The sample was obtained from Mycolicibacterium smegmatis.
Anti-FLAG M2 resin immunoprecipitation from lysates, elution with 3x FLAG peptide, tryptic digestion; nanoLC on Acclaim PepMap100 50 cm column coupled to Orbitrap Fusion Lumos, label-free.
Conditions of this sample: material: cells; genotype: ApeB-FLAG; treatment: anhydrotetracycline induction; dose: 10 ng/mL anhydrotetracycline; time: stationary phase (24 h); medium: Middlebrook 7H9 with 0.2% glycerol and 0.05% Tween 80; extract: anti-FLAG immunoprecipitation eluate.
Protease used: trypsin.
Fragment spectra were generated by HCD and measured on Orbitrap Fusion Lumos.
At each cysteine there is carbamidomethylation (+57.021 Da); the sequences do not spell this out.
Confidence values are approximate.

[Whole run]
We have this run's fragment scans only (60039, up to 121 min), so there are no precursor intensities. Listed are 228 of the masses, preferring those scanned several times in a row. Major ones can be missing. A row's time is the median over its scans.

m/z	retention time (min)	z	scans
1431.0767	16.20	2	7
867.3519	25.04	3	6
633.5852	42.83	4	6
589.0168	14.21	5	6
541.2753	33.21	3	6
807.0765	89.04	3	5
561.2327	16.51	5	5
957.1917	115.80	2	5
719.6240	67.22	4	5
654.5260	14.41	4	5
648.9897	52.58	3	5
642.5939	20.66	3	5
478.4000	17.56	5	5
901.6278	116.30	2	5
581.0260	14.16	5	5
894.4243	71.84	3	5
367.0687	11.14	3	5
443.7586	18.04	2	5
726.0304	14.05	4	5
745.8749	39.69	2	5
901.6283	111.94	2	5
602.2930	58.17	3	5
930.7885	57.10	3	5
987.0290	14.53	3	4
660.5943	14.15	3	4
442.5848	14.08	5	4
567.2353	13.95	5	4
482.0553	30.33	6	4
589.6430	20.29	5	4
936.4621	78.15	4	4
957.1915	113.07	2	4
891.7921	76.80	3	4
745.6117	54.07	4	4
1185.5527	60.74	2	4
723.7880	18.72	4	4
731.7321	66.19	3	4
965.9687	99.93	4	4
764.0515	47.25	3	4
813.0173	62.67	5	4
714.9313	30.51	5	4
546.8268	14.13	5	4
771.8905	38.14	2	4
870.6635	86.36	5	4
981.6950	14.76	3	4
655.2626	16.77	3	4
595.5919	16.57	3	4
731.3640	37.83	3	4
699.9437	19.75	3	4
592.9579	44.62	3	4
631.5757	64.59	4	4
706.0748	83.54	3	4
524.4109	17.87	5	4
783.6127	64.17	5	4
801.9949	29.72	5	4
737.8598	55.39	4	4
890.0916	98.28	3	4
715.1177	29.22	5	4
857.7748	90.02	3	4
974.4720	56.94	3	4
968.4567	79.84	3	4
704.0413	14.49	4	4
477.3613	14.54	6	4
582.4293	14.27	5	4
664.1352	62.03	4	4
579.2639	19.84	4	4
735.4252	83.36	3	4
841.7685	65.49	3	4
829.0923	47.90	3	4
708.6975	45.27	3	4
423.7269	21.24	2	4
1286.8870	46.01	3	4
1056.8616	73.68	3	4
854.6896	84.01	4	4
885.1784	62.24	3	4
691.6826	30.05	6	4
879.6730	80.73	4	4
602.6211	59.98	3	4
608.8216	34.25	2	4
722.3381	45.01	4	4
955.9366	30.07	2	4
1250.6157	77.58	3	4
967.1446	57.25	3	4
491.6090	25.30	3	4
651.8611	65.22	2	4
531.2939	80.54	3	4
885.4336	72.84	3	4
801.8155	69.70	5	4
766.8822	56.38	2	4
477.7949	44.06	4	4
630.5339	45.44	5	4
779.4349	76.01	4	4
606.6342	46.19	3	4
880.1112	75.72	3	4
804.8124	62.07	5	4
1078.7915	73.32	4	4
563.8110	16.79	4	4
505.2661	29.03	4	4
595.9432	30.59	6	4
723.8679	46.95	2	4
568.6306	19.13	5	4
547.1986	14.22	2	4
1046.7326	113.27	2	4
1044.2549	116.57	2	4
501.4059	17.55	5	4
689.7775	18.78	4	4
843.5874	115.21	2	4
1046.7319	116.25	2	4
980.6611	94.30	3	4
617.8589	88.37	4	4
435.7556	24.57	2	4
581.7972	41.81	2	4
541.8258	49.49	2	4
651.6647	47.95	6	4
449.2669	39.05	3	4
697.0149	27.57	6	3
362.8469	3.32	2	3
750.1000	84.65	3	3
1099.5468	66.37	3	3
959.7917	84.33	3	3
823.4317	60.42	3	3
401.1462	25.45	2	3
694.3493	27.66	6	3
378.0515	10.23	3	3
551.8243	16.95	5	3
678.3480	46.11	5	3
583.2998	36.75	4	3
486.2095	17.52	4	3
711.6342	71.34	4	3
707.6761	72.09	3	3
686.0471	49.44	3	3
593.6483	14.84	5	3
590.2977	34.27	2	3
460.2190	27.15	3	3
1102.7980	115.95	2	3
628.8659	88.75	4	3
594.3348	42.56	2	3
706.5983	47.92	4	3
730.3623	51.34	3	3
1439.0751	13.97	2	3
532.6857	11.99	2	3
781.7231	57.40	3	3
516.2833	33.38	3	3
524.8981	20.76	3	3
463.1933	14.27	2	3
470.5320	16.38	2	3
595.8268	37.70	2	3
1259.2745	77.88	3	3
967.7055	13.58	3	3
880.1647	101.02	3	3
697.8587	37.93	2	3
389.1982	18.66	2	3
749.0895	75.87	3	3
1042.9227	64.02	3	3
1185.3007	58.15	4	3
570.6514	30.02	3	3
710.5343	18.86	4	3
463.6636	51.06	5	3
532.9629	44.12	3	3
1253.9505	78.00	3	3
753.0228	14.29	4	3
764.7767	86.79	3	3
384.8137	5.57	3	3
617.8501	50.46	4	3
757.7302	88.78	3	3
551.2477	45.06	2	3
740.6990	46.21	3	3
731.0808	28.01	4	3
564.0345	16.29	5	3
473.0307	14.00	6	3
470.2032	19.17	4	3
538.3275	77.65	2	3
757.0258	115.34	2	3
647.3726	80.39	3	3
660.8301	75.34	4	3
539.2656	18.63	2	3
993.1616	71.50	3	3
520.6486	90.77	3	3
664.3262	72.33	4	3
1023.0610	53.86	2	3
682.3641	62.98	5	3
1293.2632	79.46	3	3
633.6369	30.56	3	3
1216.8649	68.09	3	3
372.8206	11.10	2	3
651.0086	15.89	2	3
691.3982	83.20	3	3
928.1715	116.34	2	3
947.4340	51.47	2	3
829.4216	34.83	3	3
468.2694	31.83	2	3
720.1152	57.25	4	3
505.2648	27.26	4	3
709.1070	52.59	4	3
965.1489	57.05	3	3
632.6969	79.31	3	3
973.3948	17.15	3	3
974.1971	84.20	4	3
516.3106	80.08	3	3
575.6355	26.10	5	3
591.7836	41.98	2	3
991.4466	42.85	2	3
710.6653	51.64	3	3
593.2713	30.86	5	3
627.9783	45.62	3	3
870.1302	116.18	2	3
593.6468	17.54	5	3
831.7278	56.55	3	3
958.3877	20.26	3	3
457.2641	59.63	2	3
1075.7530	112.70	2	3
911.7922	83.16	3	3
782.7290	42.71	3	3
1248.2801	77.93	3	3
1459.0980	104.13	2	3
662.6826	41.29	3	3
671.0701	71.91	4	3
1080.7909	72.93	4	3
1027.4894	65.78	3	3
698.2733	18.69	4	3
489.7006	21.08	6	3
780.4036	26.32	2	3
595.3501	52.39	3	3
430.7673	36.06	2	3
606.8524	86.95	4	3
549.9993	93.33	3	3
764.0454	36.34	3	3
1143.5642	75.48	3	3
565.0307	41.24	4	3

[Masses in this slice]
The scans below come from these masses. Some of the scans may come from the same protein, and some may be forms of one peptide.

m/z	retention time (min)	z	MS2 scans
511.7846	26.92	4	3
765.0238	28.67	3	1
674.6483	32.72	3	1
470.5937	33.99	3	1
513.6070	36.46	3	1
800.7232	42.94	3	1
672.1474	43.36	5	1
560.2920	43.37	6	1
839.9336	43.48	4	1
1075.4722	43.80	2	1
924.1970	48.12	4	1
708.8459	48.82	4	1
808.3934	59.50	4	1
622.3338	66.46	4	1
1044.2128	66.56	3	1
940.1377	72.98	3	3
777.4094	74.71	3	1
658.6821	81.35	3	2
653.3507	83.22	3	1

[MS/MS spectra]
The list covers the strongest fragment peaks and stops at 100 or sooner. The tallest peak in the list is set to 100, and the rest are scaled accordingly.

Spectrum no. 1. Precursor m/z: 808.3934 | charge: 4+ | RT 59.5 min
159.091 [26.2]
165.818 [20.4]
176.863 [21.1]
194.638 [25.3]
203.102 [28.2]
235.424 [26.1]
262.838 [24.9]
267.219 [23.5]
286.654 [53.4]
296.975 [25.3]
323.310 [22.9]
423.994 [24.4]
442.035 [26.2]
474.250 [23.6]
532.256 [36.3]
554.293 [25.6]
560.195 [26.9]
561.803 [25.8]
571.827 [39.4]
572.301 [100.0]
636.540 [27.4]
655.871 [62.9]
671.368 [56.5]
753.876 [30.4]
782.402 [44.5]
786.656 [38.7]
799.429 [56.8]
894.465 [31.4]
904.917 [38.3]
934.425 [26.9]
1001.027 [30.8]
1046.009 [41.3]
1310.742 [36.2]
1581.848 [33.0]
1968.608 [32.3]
Fragment annotation:
- 203.102: a2
- 286.654: y6^2
- 532.256: b5
- 554.293: y6-H2O
- 572.301: y6
- 671.368: y7
- 782.402: y8-NH3
- 799.429: y8
Peptide call: TESTLIDPGLDTADHGFFDTQGIQVPGAEAK [tentative]
Protein: Conserved membrane protein (MSMEI_0310, I7G1K3), if the peptide is right

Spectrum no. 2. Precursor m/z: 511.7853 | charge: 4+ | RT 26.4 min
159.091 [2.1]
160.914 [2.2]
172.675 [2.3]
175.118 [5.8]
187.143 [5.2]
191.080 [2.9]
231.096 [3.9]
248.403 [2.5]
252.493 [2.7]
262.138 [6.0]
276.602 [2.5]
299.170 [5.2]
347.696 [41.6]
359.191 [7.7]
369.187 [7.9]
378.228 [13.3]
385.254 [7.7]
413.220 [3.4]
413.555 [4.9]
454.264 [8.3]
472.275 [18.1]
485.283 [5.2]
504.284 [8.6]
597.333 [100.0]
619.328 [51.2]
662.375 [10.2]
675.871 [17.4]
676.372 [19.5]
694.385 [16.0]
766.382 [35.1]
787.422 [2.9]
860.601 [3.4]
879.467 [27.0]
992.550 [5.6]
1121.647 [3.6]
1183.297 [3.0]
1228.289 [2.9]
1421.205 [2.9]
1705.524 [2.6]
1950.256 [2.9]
Fragment annotation:
- 231.096: b2
- 299.170: y5^2
- 347.696: y6^2
- 359.191: b3
- 369.187: int. PDR
- 385.254: y3
- 413.220: b11^3
- 413.555: b11^3 isotope
- 454.264: b4-H2O
- 472.275: b4
- 597.333: y5
- 619.328: b11^2
- 675.871: b12^2
- 676.372: y6-H2O
- 694.385: y6
Peptide call: TEKLPAQRPTDLPPDRPI [fairly confident]
Protein: Conserved membrane protein (MSMEI_0310, I7G1K3)

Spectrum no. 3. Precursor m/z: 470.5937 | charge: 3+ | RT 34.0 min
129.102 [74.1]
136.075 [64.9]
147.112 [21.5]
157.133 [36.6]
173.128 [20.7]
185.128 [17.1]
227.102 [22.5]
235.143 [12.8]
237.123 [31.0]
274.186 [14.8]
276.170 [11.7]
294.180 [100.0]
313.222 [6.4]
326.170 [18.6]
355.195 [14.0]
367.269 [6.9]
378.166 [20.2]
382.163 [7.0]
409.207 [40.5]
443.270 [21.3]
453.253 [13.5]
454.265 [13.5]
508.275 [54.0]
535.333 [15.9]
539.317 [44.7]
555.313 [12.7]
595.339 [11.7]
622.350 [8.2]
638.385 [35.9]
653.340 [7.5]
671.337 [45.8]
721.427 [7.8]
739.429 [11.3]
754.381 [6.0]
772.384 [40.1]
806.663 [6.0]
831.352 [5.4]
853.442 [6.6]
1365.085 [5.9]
Fragment annotation:
- 129.102: y1-H2O
- 136.075: Y immonium
- 147.112: y1
- 157.133: a2
- 185.128: b2
- 227.102: int. PE
- 276.170: y2-H2O
- 294.180: y2
- 313.222: b3
- 326.170: int. PEV
- 355.195: int. KPE
- 378.166: int. YVD
- 409.207: y3
- 454.265: int. KPEV
- 508.275: y4
- 539.317: b5
- 638.385: b6
- 671.337: y5
- 721.427: b7-H2O
- 739.429: b7
- 754.381: y6-H2O
- 772.384: y6
- 853.442: y7-H2O
Peptide call: ALKPEVTYVDFK [confident]
Protein: Conserved membrane protein (MSMEI_0310, I7G1K3)

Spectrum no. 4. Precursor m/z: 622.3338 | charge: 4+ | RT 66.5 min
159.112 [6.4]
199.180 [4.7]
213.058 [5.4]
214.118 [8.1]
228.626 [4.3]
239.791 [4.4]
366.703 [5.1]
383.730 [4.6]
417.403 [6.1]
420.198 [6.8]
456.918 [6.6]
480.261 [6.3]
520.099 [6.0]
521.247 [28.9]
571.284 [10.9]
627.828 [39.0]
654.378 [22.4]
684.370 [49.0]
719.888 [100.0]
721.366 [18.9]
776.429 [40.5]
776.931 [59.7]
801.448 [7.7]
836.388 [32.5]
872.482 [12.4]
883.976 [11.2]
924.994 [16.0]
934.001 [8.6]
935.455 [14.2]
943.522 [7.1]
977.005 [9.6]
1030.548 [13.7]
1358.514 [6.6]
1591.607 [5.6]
Fragment annotation:
- 420.198: y3
- 480.261: b13^3
- 521.247: y4
- 571.284: b10^2
- 627.828: b11^2
- 684.370: b12^2
- 719.888: b13^2
- 721.366: y6
- 776.429: b14^2
- 776.931: b14^2 isotope
- 836.388: y7
- 924.994: b17-H2O^2
- 934.001: b17^2
- 935.455: y8
Peptide call: RTDRQQDAGLLLALVDTVTMNR [fairly confident]
Protein: Conserved membrane protein (MSMEI_0310, I7G1K3)

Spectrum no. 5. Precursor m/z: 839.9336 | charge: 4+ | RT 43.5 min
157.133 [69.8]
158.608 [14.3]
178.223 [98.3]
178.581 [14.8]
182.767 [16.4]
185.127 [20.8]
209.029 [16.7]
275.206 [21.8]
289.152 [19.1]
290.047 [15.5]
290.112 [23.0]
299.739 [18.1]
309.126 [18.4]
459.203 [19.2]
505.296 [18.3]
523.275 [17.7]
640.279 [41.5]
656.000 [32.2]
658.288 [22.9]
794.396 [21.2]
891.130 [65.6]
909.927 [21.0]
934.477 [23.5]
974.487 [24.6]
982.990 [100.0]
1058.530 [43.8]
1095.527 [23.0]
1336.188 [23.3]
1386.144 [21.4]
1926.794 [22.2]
Fragment annotation:
- 157.133: a2
- 185.127: b2
- 275.206: y2
- 505.296: y4
- 891.130: y23^3
- 974.487: y16-NH3^2
- 982.990: y16^2
- 1095.527: b10
- 1336.188: y23^2
Peptide call: AIEDEKPPTNIALPHEGLTYRFPFDTEKK [fairly confident]
Protein: Conserved membrane protein (MSMEI_0310, I7G1K3)

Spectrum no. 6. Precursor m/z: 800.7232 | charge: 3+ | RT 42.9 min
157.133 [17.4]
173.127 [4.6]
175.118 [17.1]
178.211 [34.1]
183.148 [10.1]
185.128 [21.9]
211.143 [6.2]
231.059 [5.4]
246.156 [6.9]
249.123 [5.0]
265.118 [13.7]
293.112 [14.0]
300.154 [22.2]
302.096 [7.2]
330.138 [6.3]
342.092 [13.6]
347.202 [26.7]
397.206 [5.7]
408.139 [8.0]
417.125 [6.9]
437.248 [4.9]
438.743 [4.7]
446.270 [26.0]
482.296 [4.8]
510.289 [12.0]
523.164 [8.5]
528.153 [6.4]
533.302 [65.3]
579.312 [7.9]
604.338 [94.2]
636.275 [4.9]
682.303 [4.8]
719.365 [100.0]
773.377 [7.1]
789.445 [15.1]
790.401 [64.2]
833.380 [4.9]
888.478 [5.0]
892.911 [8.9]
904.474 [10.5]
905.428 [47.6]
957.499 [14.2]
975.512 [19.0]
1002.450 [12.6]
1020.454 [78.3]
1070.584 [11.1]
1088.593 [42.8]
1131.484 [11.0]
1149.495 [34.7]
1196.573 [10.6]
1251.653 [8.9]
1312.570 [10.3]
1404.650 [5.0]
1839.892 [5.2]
Fragment annotation:
- 157.133: a2
- 175.118: y1
- 183.148: int. PI-CO
- 185.128: b2
- 211.143: int. PI
- 231.059: int. DD
- 246.156: y2
- 265.118: int. YE-CO
- 293.112: int. YE
- 300.154: b3
- 302.096: int. DDA
- 347.202: y3
- 397.206: b4
- 408.139: int. YED
- 417.125: int. DDAD
- 446.270: y4
- 482.296: a5
- 510.289: b5
- 523.164: int. YEDD
- 533.302: y5
- 604.338: y6
- 719.365: y7
- 773.377: y8-NH3
- 790.401: y8
- 888.478: b8
- 905.428: y9
- 957.499: b9-H2O
- 975.512: b9
- 1002.450: y10-H2O
- 1020.454: y10
- 1070.584: b10-H2O
- 1088.593: b10
- 1131.484: y11-H2O
- 1149.495: y11
- 1251.653: b11
- 1312.570: y12
Peptide call: LADPIKYSSLYEDDADASVTAR [confident]
Protein: Conserved membrane protein (MSMEI_0310, I7G1K3)

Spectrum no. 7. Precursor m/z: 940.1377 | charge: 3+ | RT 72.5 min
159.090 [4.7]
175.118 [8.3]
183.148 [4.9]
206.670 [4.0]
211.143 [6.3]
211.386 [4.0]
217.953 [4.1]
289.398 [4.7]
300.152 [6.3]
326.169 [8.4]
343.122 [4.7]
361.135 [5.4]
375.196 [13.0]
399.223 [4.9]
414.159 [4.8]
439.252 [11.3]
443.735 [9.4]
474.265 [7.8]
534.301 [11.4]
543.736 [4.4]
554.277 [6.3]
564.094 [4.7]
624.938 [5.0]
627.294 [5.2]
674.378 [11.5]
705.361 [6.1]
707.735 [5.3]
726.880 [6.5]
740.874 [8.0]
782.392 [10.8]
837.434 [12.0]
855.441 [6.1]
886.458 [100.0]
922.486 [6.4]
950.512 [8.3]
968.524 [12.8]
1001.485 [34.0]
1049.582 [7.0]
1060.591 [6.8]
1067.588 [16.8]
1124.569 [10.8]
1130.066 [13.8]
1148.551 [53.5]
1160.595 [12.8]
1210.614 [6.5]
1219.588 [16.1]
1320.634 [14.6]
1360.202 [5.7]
Fragment annotation:
- 175.118: y1
- 183.148: a2
- 211.143: b2
- 300.152: int. VAE
- 326.169: int. PLD
- 361.135: int. SDGT
- 375.196: y3
- 439.252: b4
- 443.735: y8^2
- 474.265: y4
- 554.277: int. PLDID
- 674.378: y6
- 837.434: b8-H2O
- 855.441: b8
- 886.458: y8
- 950.512: b9-H2O
- 968.524: b9
- 1001.485: y9
- 1049.582: b10-H2O
- 1067.588: b10
- 1148.551: y10
- 1219.588: y11
- 1320.634: y12
Peptide call: IPLDIDTSLVSDGTATAFDPDSLVAER [confident]
Protein: Conserved membrane protein (MSMEI_0310, I7G1K3)

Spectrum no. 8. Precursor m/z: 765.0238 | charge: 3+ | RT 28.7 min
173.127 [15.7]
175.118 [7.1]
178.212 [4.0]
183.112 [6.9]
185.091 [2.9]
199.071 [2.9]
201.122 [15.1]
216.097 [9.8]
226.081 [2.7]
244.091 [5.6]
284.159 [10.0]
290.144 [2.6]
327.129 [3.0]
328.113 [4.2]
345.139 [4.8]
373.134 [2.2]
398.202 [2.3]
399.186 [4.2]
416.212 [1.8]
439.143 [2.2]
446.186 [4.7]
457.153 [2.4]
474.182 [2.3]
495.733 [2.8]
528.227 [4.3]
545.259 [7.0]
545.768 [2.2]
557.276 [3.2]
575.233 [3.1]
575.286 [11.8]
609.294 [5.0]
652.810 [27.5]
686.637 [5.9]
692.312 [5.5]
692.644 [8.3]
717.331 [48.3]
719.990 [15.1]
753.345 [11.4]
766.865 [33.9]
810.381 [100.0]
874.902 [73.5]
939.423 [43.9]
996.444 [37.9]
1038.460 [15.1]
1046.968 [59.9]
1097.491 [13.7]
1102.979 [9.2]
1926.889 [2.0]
Fragment annotation:
- 173.127: a2
- 175.118: y1
- 183.112: b2-H2O
- 201.122: b2
- 216.097: int. TN
- 226.081: int. NE-H2O
- 244.091: int. NE
- 284.159: b3-H2O
- 290.144: y2
- 327.129: int. TNE-H2O
- 345.139: int. TNE
- 373.134: int. NEE
- 398.202: b4-H2O
- 399.186: b4-NH3
- 416.212: b4
- 446.186: int. TTNE
- 474.182: int. TNEE
- 495.733: y9^2
- 528.227: b5-NH3
- 545.259: b5
- 557.276: y4-H2O
- 575.286: y4
- 609.294: y11^2
- 652.810: y12^2
- 717.331: y13^2
- 766.865: y14^2
- 810.381: y15^2
- 874.902: y16^2
- 939.423: y17^2
- 996.444: y18^2
- 1038.460: y19-NH3^2
- 1046.968: y19^2
- 1097.491: y20^2
Peptide call: VTTNEESVESQVAAASDERDR [confident]
Protein: Conserved membrane protein (MSMEI_0310, I7G1K3)

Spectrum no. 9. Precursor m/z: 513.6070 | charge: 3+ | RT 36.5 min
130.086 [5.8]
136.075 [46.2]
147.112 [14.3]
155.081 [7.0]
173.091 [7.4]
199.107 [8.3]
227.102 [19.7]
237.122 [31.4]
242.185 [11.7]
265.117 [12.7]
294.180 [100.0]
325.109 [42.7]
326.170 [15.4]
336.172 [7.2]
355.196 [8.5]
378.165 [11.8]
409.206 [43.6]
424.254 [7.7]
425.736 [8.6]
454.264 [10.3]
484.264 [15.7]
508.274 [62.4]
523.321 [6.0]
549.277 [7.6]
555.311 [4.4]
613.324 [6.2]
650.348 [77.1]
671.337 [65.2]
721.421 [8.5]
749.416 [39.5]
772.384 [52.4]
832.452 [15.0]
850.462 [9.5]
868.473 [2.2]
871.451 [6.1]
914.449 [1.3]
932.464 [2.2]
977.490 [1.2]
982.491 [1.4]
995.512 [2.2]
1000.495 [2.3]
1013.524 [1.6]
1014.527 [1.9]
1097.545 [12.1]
Compared with scan 3, this peptide measures about 129.04 Da heavier. Shared peaks include that scan's y1, y2, y3, y4, y5 and y6. Shifted by that mass: scan 3's b7 to 868.473 (b8 here).
Fragment annotation:
- 130.086: y1-NH3
- 136.075: Y immonium
- 147.112: y1
- 173.091: a2
- 199.107: int. PE-CO
- 227.102: int. PE
- 237.122: int. TY-CO
- 242.185: int. LK
- 265.117: int. TY
- 294.180: y2
- 326.170: b6-NH3^2
- 336.172: y5^2
- 355.196: int. KPE
- 378.165: int. YVD
- 409.206: y3
- 424.254: b4-H2O
- 425.736: b8-H2O^2
- 454.264: int. KPEV
- 508.274: y4
- 549.277: y9^2
- 613.324: y10^2
- 650.348: b6-H2O
- 671.337: y5
- 749.416: b7-H2O
- 772.384: y6
- 850.462: b8-H2O
- 868.473: b8
- 871.451: y7
- 982.491: y8-H2O
- 1000.495: y8
- 1013.524: b9-H2O
- 1014.527: b9-H2O isotope
- 1097.545: y9
Peptide call: EALKPEVTYVDFK [confident]
Protein: Conserved membrane protein (MSMEI_0310, I7G1K3)

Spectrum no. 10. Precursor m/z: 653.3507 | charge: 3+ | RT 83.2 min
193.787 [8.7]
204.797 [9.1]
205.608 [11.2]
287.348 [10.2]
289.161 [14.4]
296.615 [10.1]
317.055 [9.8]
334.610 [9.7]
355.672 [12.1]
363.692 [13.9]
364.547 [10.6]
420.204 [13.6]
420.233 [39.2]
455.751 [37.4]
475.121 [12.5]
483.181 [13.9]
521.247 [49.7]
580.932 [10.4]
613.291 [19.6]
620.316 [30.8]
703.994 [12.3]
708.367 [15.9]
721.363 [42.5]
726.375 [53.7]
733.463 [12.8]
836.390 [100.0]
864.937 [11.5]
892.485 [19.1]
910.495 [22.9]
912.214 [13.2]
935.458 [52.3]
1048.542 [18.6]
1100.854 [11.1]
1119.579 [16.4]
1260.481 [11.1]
Compared with scan 4, this peptide measures about 528.28 Da lighter. Shared peaks include that scan's y3, y4, y6, y7 and y8.
Fragment annotation:
- 289.161: y2
- 420.204: y3
- 483.181: b5-NH3
- 521.247: y4
- 613.291: b6
- 620.316: y5
- 708.367: b7-H2O
- 721.363: y6
- 726.375: b7
- 836.390: y7
- 892.485: b9-H2O
- 910.495: b9
- 935.458: y8
- 1048.542: y9
- 1119.579: y10
Peptide call: QQDAGLLLALVDTVTMNR [confident]
Protein: Conserved membrane protein (MSMEI_0310, I7G1K3)

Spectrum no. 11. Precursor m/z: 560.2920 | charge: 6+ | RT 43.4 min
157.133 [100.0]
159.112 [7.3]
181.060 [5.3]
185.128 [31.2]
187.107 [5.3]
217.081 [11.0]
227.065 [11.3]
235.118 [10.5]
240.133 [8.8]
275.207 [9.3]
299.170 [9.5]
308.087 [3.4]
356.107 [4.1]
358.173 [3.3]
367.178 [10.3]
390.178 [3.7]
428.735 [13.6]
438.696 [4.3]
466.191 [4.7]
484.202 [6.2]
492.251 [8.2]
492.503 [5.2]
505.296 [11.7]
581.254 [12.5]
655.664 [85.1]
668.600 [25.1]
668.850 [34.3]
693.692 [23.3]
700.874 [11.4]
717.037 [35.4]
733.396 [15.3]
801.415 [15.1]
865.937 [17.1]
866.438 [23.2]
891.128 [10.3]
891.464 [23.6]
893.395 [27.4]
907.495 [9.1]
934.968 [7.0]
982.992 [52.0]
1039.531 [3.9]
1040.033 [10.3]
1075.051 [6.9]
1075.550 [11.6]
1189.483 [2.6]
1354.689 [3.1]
Same neutral mass as scan 5, in a different charge state and at about the same time. The peaks in common include that scan's b2, y2, y4, y16^2 and y23^3.
Fragment annotation:
- 157.133: a2
- 185.128: b2
- 217.081: int. DT
- 235.118: int. PH
- 275.207: y2
- 299.170: int. NIA
- 505.296: y4
- 655.664: y16^3
- 717.037: y18^3
- 801.415: y13^2
- 865.937: y14^2
- 866.438: y14^2 isotope
- 891.128: y23^3
- 891.464: y23^3 isotope
- 982.992: y16^2
- 1039.531: y17^2
- 1075.051: y18^2
- 1075.550: y18^2 isotope
Peptide call: AIEDEKPPTNIALPHEGLTYRFPFDTEKK [fairly confident]
Protein: Conserved membrane protein (MSMEI_0310, I7G1K3)

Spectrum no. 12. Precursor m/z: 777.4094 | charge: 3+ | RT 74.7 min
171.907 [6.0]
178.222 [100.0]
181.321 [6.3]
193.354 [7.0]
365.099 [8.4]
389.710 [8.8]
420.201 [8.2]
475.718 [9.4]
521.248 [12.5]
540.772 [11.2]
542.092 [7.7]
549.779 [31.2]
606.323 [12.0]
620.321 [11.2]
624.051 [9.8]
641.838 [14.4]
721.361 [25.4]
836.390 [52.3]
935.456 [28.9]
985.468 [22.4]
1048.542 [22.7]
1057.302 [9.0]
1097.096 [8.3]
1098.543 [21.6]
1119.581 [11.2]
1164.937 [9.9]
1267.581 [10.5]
Compared with scan 4, the neutral mass is about 156.10 Da lighter. The peaks in common include that scan's y3, y4, y6, y7 and y8. Shifted by that mass, divided by the ion's charge: that scan's b11^2 to 549.779 (b10^2 here), b12^2 to 606.323 (b11^2 here), b13^2 to 641.838 (b12^2 here).
Fragment annotation:
- 420.201: y3
- 521.248: y4
- 540.772: b10-H2O^2
- 549.779: b10^2
- 606.323: b11^2
- 620.321: y5
- 641.838: b12^2
- 721.361: y6
- 836.390: y7
- 935.456: y8
- 985.468: b9
- 1048.542: y9
- 1098.543: b10
- 1119.581: y10
Peptide call: TDRQQDAGLLLALVDTVTMNR [confident]
Protein: Conserved membrane protein (MSMEI_0310, I7G1K3)

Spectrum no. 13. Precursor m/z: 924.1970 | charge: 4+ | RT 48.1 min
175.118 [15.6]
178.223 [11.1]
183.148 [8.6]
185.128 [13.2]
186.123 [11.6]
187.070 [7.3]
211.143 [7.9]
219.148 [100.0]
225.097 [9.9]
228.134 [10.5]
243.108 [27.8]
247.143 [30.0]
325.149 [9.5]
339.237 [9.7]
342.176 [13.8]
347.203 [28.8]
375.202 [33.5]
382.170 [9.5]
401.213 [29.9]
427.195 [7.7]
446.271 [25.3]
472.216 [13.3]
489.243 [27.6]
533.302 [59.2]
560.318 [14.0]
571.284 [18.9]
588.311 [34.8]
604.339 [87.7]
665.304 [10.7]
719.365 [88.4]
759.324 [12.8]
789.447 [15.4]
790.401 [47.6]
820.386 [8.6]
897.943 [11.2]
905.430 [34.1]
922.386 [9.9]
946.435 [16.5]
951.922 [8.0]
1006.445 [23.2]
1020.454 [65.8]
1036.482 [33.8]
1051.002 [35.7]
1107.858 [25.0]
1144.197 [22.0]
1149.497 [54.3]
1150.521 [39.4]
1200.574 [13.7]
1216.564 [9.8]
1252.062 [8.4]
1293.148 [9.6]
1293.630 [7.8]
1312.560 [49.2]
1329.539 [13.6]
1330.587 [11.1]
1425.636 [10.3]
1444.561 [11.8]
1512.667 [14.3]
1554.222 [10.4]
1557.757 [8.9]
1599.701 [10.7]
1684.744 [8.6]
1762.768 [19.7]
Compared with scan 6, the neutral mass is about 1293.61 Da heavier. Shared peaks include that scan's y5, y6, y7, y8, y9, y10, y11 and y12.
Fragment annotation:
- 175.118: y1
- 183.148: int. PI-CO
- 185.128: int. LA
- 186.123: int. GK
- 187.070: int. DA
- 211.143: int. PI
- 219.148: a2
- 228.134: int. VQ
- 243.108: int. QN
- 247.143: b2
- 339.237: int. PIK
- 342.176: int. VQN
- 347.203: y3
- 375.202: b3
- 446.271: y4
- 472.216: b4-NH3
- 489.243: b4
- 533.302: y5
- 560.318: a5
- 571.284: b5-NH3
- 588.311: b5
- 604.339: y6
- 719.365: y7
- 790.401: y8
- 905.430: y9
- 1020.454: y10
- 1051.002: y19^2
- 1149.497: y11
- 1200.574: y22^2
- 1312.560: y12
- 1425.636: y13
- 1512.667: y14
- 1599.701: y15
- 1762.768: y16
Peptide call: FVQNVGYDADGKLADPIKYSSLYEDDADASVTAR [confident]
Protein: Conserved membrane protein (MSMEI_0310, I7G1K3)

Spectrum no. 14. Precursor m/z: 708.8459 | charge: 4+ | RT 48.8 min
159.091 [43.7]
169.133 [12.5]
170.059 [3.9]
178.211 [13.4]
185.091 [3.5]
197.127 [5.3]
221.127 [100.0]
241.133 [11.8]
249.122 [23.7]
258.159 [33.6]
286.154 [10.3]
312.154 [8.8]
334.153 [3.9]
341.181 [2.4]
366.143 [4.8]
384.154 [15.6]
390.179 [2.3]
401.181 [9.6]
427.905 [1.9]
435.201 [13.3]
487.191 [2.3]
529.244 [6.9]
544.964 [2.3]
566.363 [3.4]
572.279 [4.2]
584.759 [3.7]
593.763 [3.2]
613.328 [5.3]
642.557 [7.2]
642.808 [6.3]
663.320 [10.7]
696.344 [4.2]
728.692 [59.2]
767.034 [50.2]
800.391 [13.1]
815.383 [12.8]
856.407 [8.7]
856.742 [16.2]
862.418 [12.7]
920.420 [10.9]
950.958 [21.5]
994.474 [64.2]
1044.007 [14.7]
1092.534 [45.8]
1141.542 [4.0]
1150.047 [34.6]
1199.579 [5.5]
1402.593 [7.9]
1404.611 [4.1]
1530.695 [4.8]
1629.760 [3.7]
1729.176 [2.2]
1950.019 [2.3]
Fragment annotation:
- 159.091: W immonium
- 169.133: int. PV-CO
- 197.127: int. PV
- 221.127: a2
- 249.122: b2
- 258.159: int. WV-CO
- 286.154: int. WV
- 312.154: int. VDP
- 334.153: int. FW
- 341.181: int. PVSG
- 401.181: int. WVD
- 435.201: b3
- 487.191: int. EHGY
- 529.244: y8^2
- 572.279: y4
- 584.759: y9-H2O^2
- 593.763: y9^2
- 663.320: y17^3
- 696.344: y18^3
- 728.692: y19^3
- 767.034: y20^3
- 815.383: y13^2
- 920.420: y7
- 950.958: y16^2
- 994.474: y17^2
- 1044.007: y18^2
- 1092.534: y19^2
- 1141.542: y20-NH3^2
- 1150.047: y20^2
- 1199.579: y21^2
- 1402.593: y11
- 1530.695: y12
- 1629.760: y13
Peptide call: TFWVDPVSGTIVKSEEHGYQYYAR [confident]
Protein: Conserved membrane protein (MSMEI_0310, I7G1K3)

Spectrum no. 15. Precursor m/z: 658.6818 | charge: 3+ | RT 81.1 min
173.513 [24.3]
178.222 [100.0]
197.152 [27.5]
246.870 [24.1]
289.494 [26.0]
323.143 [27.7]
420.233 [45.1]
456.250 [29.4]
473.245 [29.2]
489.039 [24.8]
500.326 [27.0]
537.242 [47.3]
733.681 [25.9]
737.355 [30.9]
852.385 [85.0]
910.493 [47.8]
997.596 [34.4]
Against scan 10, this peptide measures about 15.99 Da heavier. Shared peaks include that scan's b9. Shifted by that mass: scan 10's y4 to 537.242, y6 to 737.355, y7 to 852.385.
Fragment annotation:
- 473.245: y4-CH4SO
- 537.242: y4
- 737.355: y6
- 852.385: y7
- 910.493: b9
Peptide call: QQDAGLLLALVDTVTM(+15.99)NR [tentative]
Protein: Conserved membrane protein (MSMEI_0310, I7G1K3), if the peptide is right

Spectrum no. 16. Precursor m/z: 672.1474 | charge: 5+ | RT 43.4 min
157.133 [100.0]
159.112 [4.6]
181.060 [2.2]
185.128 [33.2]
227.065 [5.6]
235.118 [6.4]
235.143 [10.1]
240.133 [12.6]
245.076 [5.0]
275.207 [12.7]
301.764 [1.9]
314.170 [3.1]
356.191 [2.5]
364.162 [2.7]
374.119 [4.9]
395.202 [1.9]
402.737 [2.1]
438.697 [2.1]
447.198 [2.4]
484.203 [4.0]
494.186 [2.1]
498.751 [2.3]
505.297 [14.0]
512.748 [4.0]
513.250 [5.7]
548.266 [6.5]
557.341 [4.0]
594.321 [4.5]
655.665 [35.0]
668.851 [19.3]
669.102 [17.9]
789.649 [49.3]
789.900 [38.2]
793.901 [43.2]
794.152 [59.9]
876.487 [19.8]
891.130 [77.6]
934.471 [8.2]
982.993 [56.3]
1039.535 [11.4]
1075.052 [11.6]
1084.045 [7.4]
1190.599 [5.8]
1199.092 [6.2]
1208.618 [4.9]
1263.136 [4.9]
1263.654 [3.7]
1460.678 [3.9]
Same neutral mass as scan 5, in a different charge state and at about the same time. Shared peaks include that scan's b2, y2, y4, y16^2 and y23^3.
Fragment annotation:
- 157.133: a2
- 185.128: b2
- 227.065: int. ED-H2O
- 235.118: int. PH
- 245.076: int. ED
- 275.207: y2
- 314.170: b3
- 364.162: int. PHE
- 374.119: int. EDE
- 505.297: y4
- 548.266: b10^2
- 594.321: int. PPTNIA
- 655.665: y16^3
- 891.130: y23^3
- 934.471: y15^2
- 982.993: y16^2
- 1039.535: y17^2
- 1075.052: y18^2
- 1190.599: b11-H2O
- 1208.618: b11
Peptide call: AIEDEKPPTNIALPHEGLTYRFPFDTEKK [fairly confident]
Protein: Conserved membrane protein (MSMEI_0310, I7G1K3)

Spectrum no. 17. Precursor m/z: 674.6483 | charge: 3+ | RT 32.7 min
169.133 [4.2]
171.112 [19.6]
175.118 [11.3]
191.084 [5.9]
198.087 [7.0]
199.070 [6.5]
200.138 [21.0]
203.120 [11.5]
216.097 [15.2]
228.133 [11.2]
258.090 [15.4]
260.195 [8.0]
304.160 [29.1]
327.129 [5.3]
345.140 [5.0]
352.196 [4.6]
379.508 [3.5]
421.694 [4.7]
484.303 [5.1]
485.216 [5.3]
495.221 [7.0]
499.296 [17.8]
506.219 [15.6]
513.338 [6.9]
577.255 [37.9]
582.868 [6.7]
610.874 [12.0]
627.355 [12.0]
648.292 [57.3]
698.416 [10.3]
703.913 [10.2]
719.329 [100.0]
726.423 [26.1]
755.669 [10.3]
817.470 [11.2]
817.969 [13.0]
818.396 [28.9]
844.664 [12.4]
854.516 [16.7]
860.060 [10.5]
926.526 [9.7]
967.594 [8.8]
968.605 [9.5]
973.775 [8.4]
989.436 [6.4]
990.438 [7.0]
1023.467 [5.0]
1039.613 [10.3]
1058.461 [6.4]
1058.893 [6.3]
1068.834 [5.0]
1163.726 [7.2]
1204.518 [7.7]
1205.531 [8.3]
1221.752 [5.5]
Fragment annotation:
- 171.112: int. VA
- 175.118: y1
- 198.087: int. TN-H2O
- 200.138: int. QV-CO
- 216.097: int. TN
- 228.133: int. QV
- 304.160: y2
- 327.129: int. TNE-H2O
- 345.140: int. TNE
- 506.219: y4
- 577.255: y5
- 648.292: y6
- 719.329: y7
- 818.396: y8
- 989.436: b9
- 990.438: b9 isotope
- 1058.461: b10-H2O
- 1204.518: b11
- 1205.531: b11 isotope
Peptide call: VTTNEESVESQVAAASDER [fairly confident]
Protein: Conserved membrane protein (MSMEI_0310, I7G1K3)

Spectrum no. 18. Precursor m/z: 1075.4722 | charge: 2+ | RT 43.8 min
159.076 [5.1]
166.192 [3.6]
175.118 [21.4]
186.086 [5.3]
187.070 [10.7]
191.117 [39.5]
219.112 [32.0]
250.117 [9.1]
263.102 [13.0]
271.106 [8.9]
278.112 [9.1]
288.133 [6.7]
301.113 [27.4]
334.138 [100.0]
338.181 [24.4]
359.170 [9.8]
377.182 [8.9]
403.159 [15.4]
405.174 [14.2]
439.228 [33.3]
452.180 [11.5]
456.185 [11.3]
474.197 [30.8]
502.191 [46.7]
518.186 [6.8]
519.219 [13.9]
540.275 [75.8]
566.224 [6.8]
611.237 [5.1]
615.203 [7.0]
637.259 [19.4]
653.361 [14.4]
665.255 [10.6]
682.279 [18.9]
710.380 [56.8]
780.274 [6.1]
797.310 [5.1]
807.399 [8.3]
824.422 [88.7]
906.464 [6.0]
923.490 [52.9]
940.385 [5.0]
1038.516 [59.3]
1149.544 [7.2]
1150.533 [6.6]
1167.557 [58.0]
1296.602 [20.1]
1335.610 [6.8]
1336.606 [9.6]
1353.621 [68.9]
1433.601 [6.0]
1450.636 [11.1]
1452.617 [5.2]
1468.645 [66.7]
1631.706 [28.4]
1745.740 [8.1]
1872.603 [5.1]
Fragment annotation:
- 159.076: int. DA-CO
- 175.118: y1
- 186.086: int. AN
- 187.070: int. DA
- 191.117: a2
- 219.112: b2
- 250.117: int. NY-CO
- 263.102: int. FD
- 278.112: int. NY
- 301.113: int. DAN
- 334.138: b3
- 338.181: y2
- 377.182: a4
- 405.174: b4
- 439.228: y3
- 502.191: b5-NH3
- 519.219: b5
- 540.275: y4
- 653.361: y5
- 665.255: b6-NH3
- 682.279: b6
- 710.380: y6
- 780.274: b7-NH3
- 797.310: b7
- 807.399: y7-NH3
- 824.422: y7
- 906.464: y8-NH3
- 923.490: y8
- 1038.516: y9
- 1149.544: y10-H2O
- 1150.533: y10-NH3
- 1167.557: y10
- 1296.602: y11
- 1335.610: y12-H2O
- 1336.606: y12-NH3
- 1353.621: y12
- 1450.636: y13-H2O
- 1468.645: y13
- 1631.706: y14
- 1745.740: y15
Peptide call: AFDANYDGEEDVNGLTTYR [confident]
Protein: Conserved membrane protein (MSMEI_0310, I7G1K3)

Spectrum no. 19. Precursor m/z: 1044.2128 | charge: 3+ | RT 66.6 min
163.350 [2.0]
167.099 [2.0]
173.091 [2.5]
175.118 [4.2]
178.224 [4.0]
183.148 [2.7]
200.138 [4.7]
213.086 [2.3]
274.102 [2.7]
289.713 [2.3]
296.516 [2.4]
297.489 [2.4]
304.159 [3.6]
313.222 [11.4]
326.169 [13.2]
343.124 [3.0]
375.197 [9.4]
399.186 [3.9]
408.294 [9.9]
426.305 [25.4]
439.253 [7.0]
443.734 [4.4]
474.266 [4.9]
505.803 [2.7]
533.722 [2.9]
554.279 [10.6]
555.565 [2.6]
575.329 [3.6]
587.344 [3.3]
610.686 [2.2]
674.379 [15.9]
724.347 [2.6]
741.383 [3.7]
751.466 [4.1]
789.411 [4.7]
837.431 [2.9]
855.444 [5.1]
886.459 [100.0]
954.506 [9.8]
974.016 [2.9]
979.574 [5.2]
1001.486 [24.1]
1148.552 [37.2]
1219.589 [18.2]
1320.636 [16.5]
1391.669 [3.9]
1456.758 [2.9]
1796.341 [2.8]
Against scan 7, the neutral mass is about 312.23 Da heavier. Shared peaks include scan 7's y4, y6, y8, y8^2, y9, y10, y11 and y12. Moved by the same mass: that scan's b4 to 751.466 (b7 here).
Fragment annotation:
- 173.091: int. TA
- 175.118: y1
- 200.138: int. AK
- 213.086: int. DP
- 274.102: int. DGT
- 304.159: y2
- 313.222: b3
- 326.169: int. PLD
- 375.197: y3
- 408.294: b4-H2O
- 426.305: b4
- 439.253: int. IPLD
- 443.734: y8^2
- 474.266: y4
- 554.279: int. PLDID
- 575.329: b11-H2O^2
- 587.344: y5
- 674.379: y6
- 751.466: b7
- 789.411: y7
- 886.459: y8
- 979.574: b9
- 1001.486: y9
- 1148.552: y10
- 1219.589: y11
- 1320.636: y12
- 1391.669: y13
Peptide call: IAKIPLDIDTSLVSDGTATAFDPDSLVAER [confident]
Protein: Conserved membrane protein (MSMEI_0310, I7G1K3)

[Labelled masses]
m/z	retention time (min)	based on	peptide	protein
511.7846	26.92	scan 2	TEKLPAQRPTDLPPDRPI	Conserved membrane protein (I7G1K3)
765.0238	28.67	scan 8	VTTNEESVESQVAAASDERDR	Conserved membrane protein (I7G1K3)
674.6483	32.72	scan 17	VTTNEESVESQVAAASDER	Conserved membrane protein (I7G1K3)
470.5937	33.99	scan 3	ALKPEVTYVDFK	Conserved membrane protein (I7G1K3)
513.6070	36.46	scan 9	EALKPEVTYVDFK	Conserved membrane protein (I7G1K3)
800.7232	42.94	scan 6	LADPIKYSSLYEDDADASVTAR	Conserved membrane protein (I7G1K3)
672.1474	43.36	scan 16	AIEDEKPPTNIALPHEGLTYRFPFDTEKK	Conserved membrane protein (I7G1K3)
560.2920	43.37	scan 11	AIEDEKPPTNIALPHEGLTYRFPFDTEKK	Conserved membrane protein (I7G1K3)
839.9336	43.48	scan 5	AIEDEKPPTNIALPHEGLTYRFPFDTEKK	Conserved membrane protein (I7G1K3)
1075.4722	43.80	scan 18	AFDANYDGEEDVNGLTTYR	Conserved membrane protein (I7G1K3)
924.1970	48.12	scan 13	FVQNVGYDADGKLADPIKYSSLYEDDADASVTAR	Conserved membrane protein (I7G1K3)
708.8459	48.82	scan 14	TFWVDPVSGTIVKSEEHGYQYYAR	Conserved membrane protein (I7G1K3)
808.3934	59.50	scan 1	TESTLIDPGLDTADHGFFDTQGIQVPGAEAK (uncertain)	Conserved membrane protein (I7G1K3), if the peptide is right
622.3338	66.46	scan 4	RTDRQQDAGLLLALVDTVTMNR	Conserved membrane protein (I7G1K3)
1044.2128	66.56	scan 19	IAKIPLDIDTSLVSDGTATAFDPDSLVAER	Conserved membrane protein (I7G1K3)
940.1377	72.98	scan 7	IPLDIDTSLVSDGTATAFDPDSLVAER	Conserved membrane protein (I7G1K3)
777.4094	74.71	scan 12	TDRQQDAGLLLALVDTVTMNR	Conserved membrane protein (I7G1K3)
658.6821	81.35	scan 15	QQDAGLLLALVDTVTM(+15.99)NR (uncertain)	Conserved membrane protein (I7G1K3), if the peptide is right
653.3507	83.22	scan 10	QQDAGLLLALVDTVTMNR	Conserved membrane protein (I7G1K3)

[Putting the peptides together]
- Scans 2, 3, 4, 5, 6, 7, 8, 9, 10, 11, 12, 13, 14, 16, 17, 18 and 19: 15 peptides of Conserved membrane protein (MSMEI_0310, I7G1K3). These scans cover residues 32-61, 97-118, 139-167, 179-231, 256-313 and 377-394 of its 394 residues. Scans 1 and 15 may belong here too.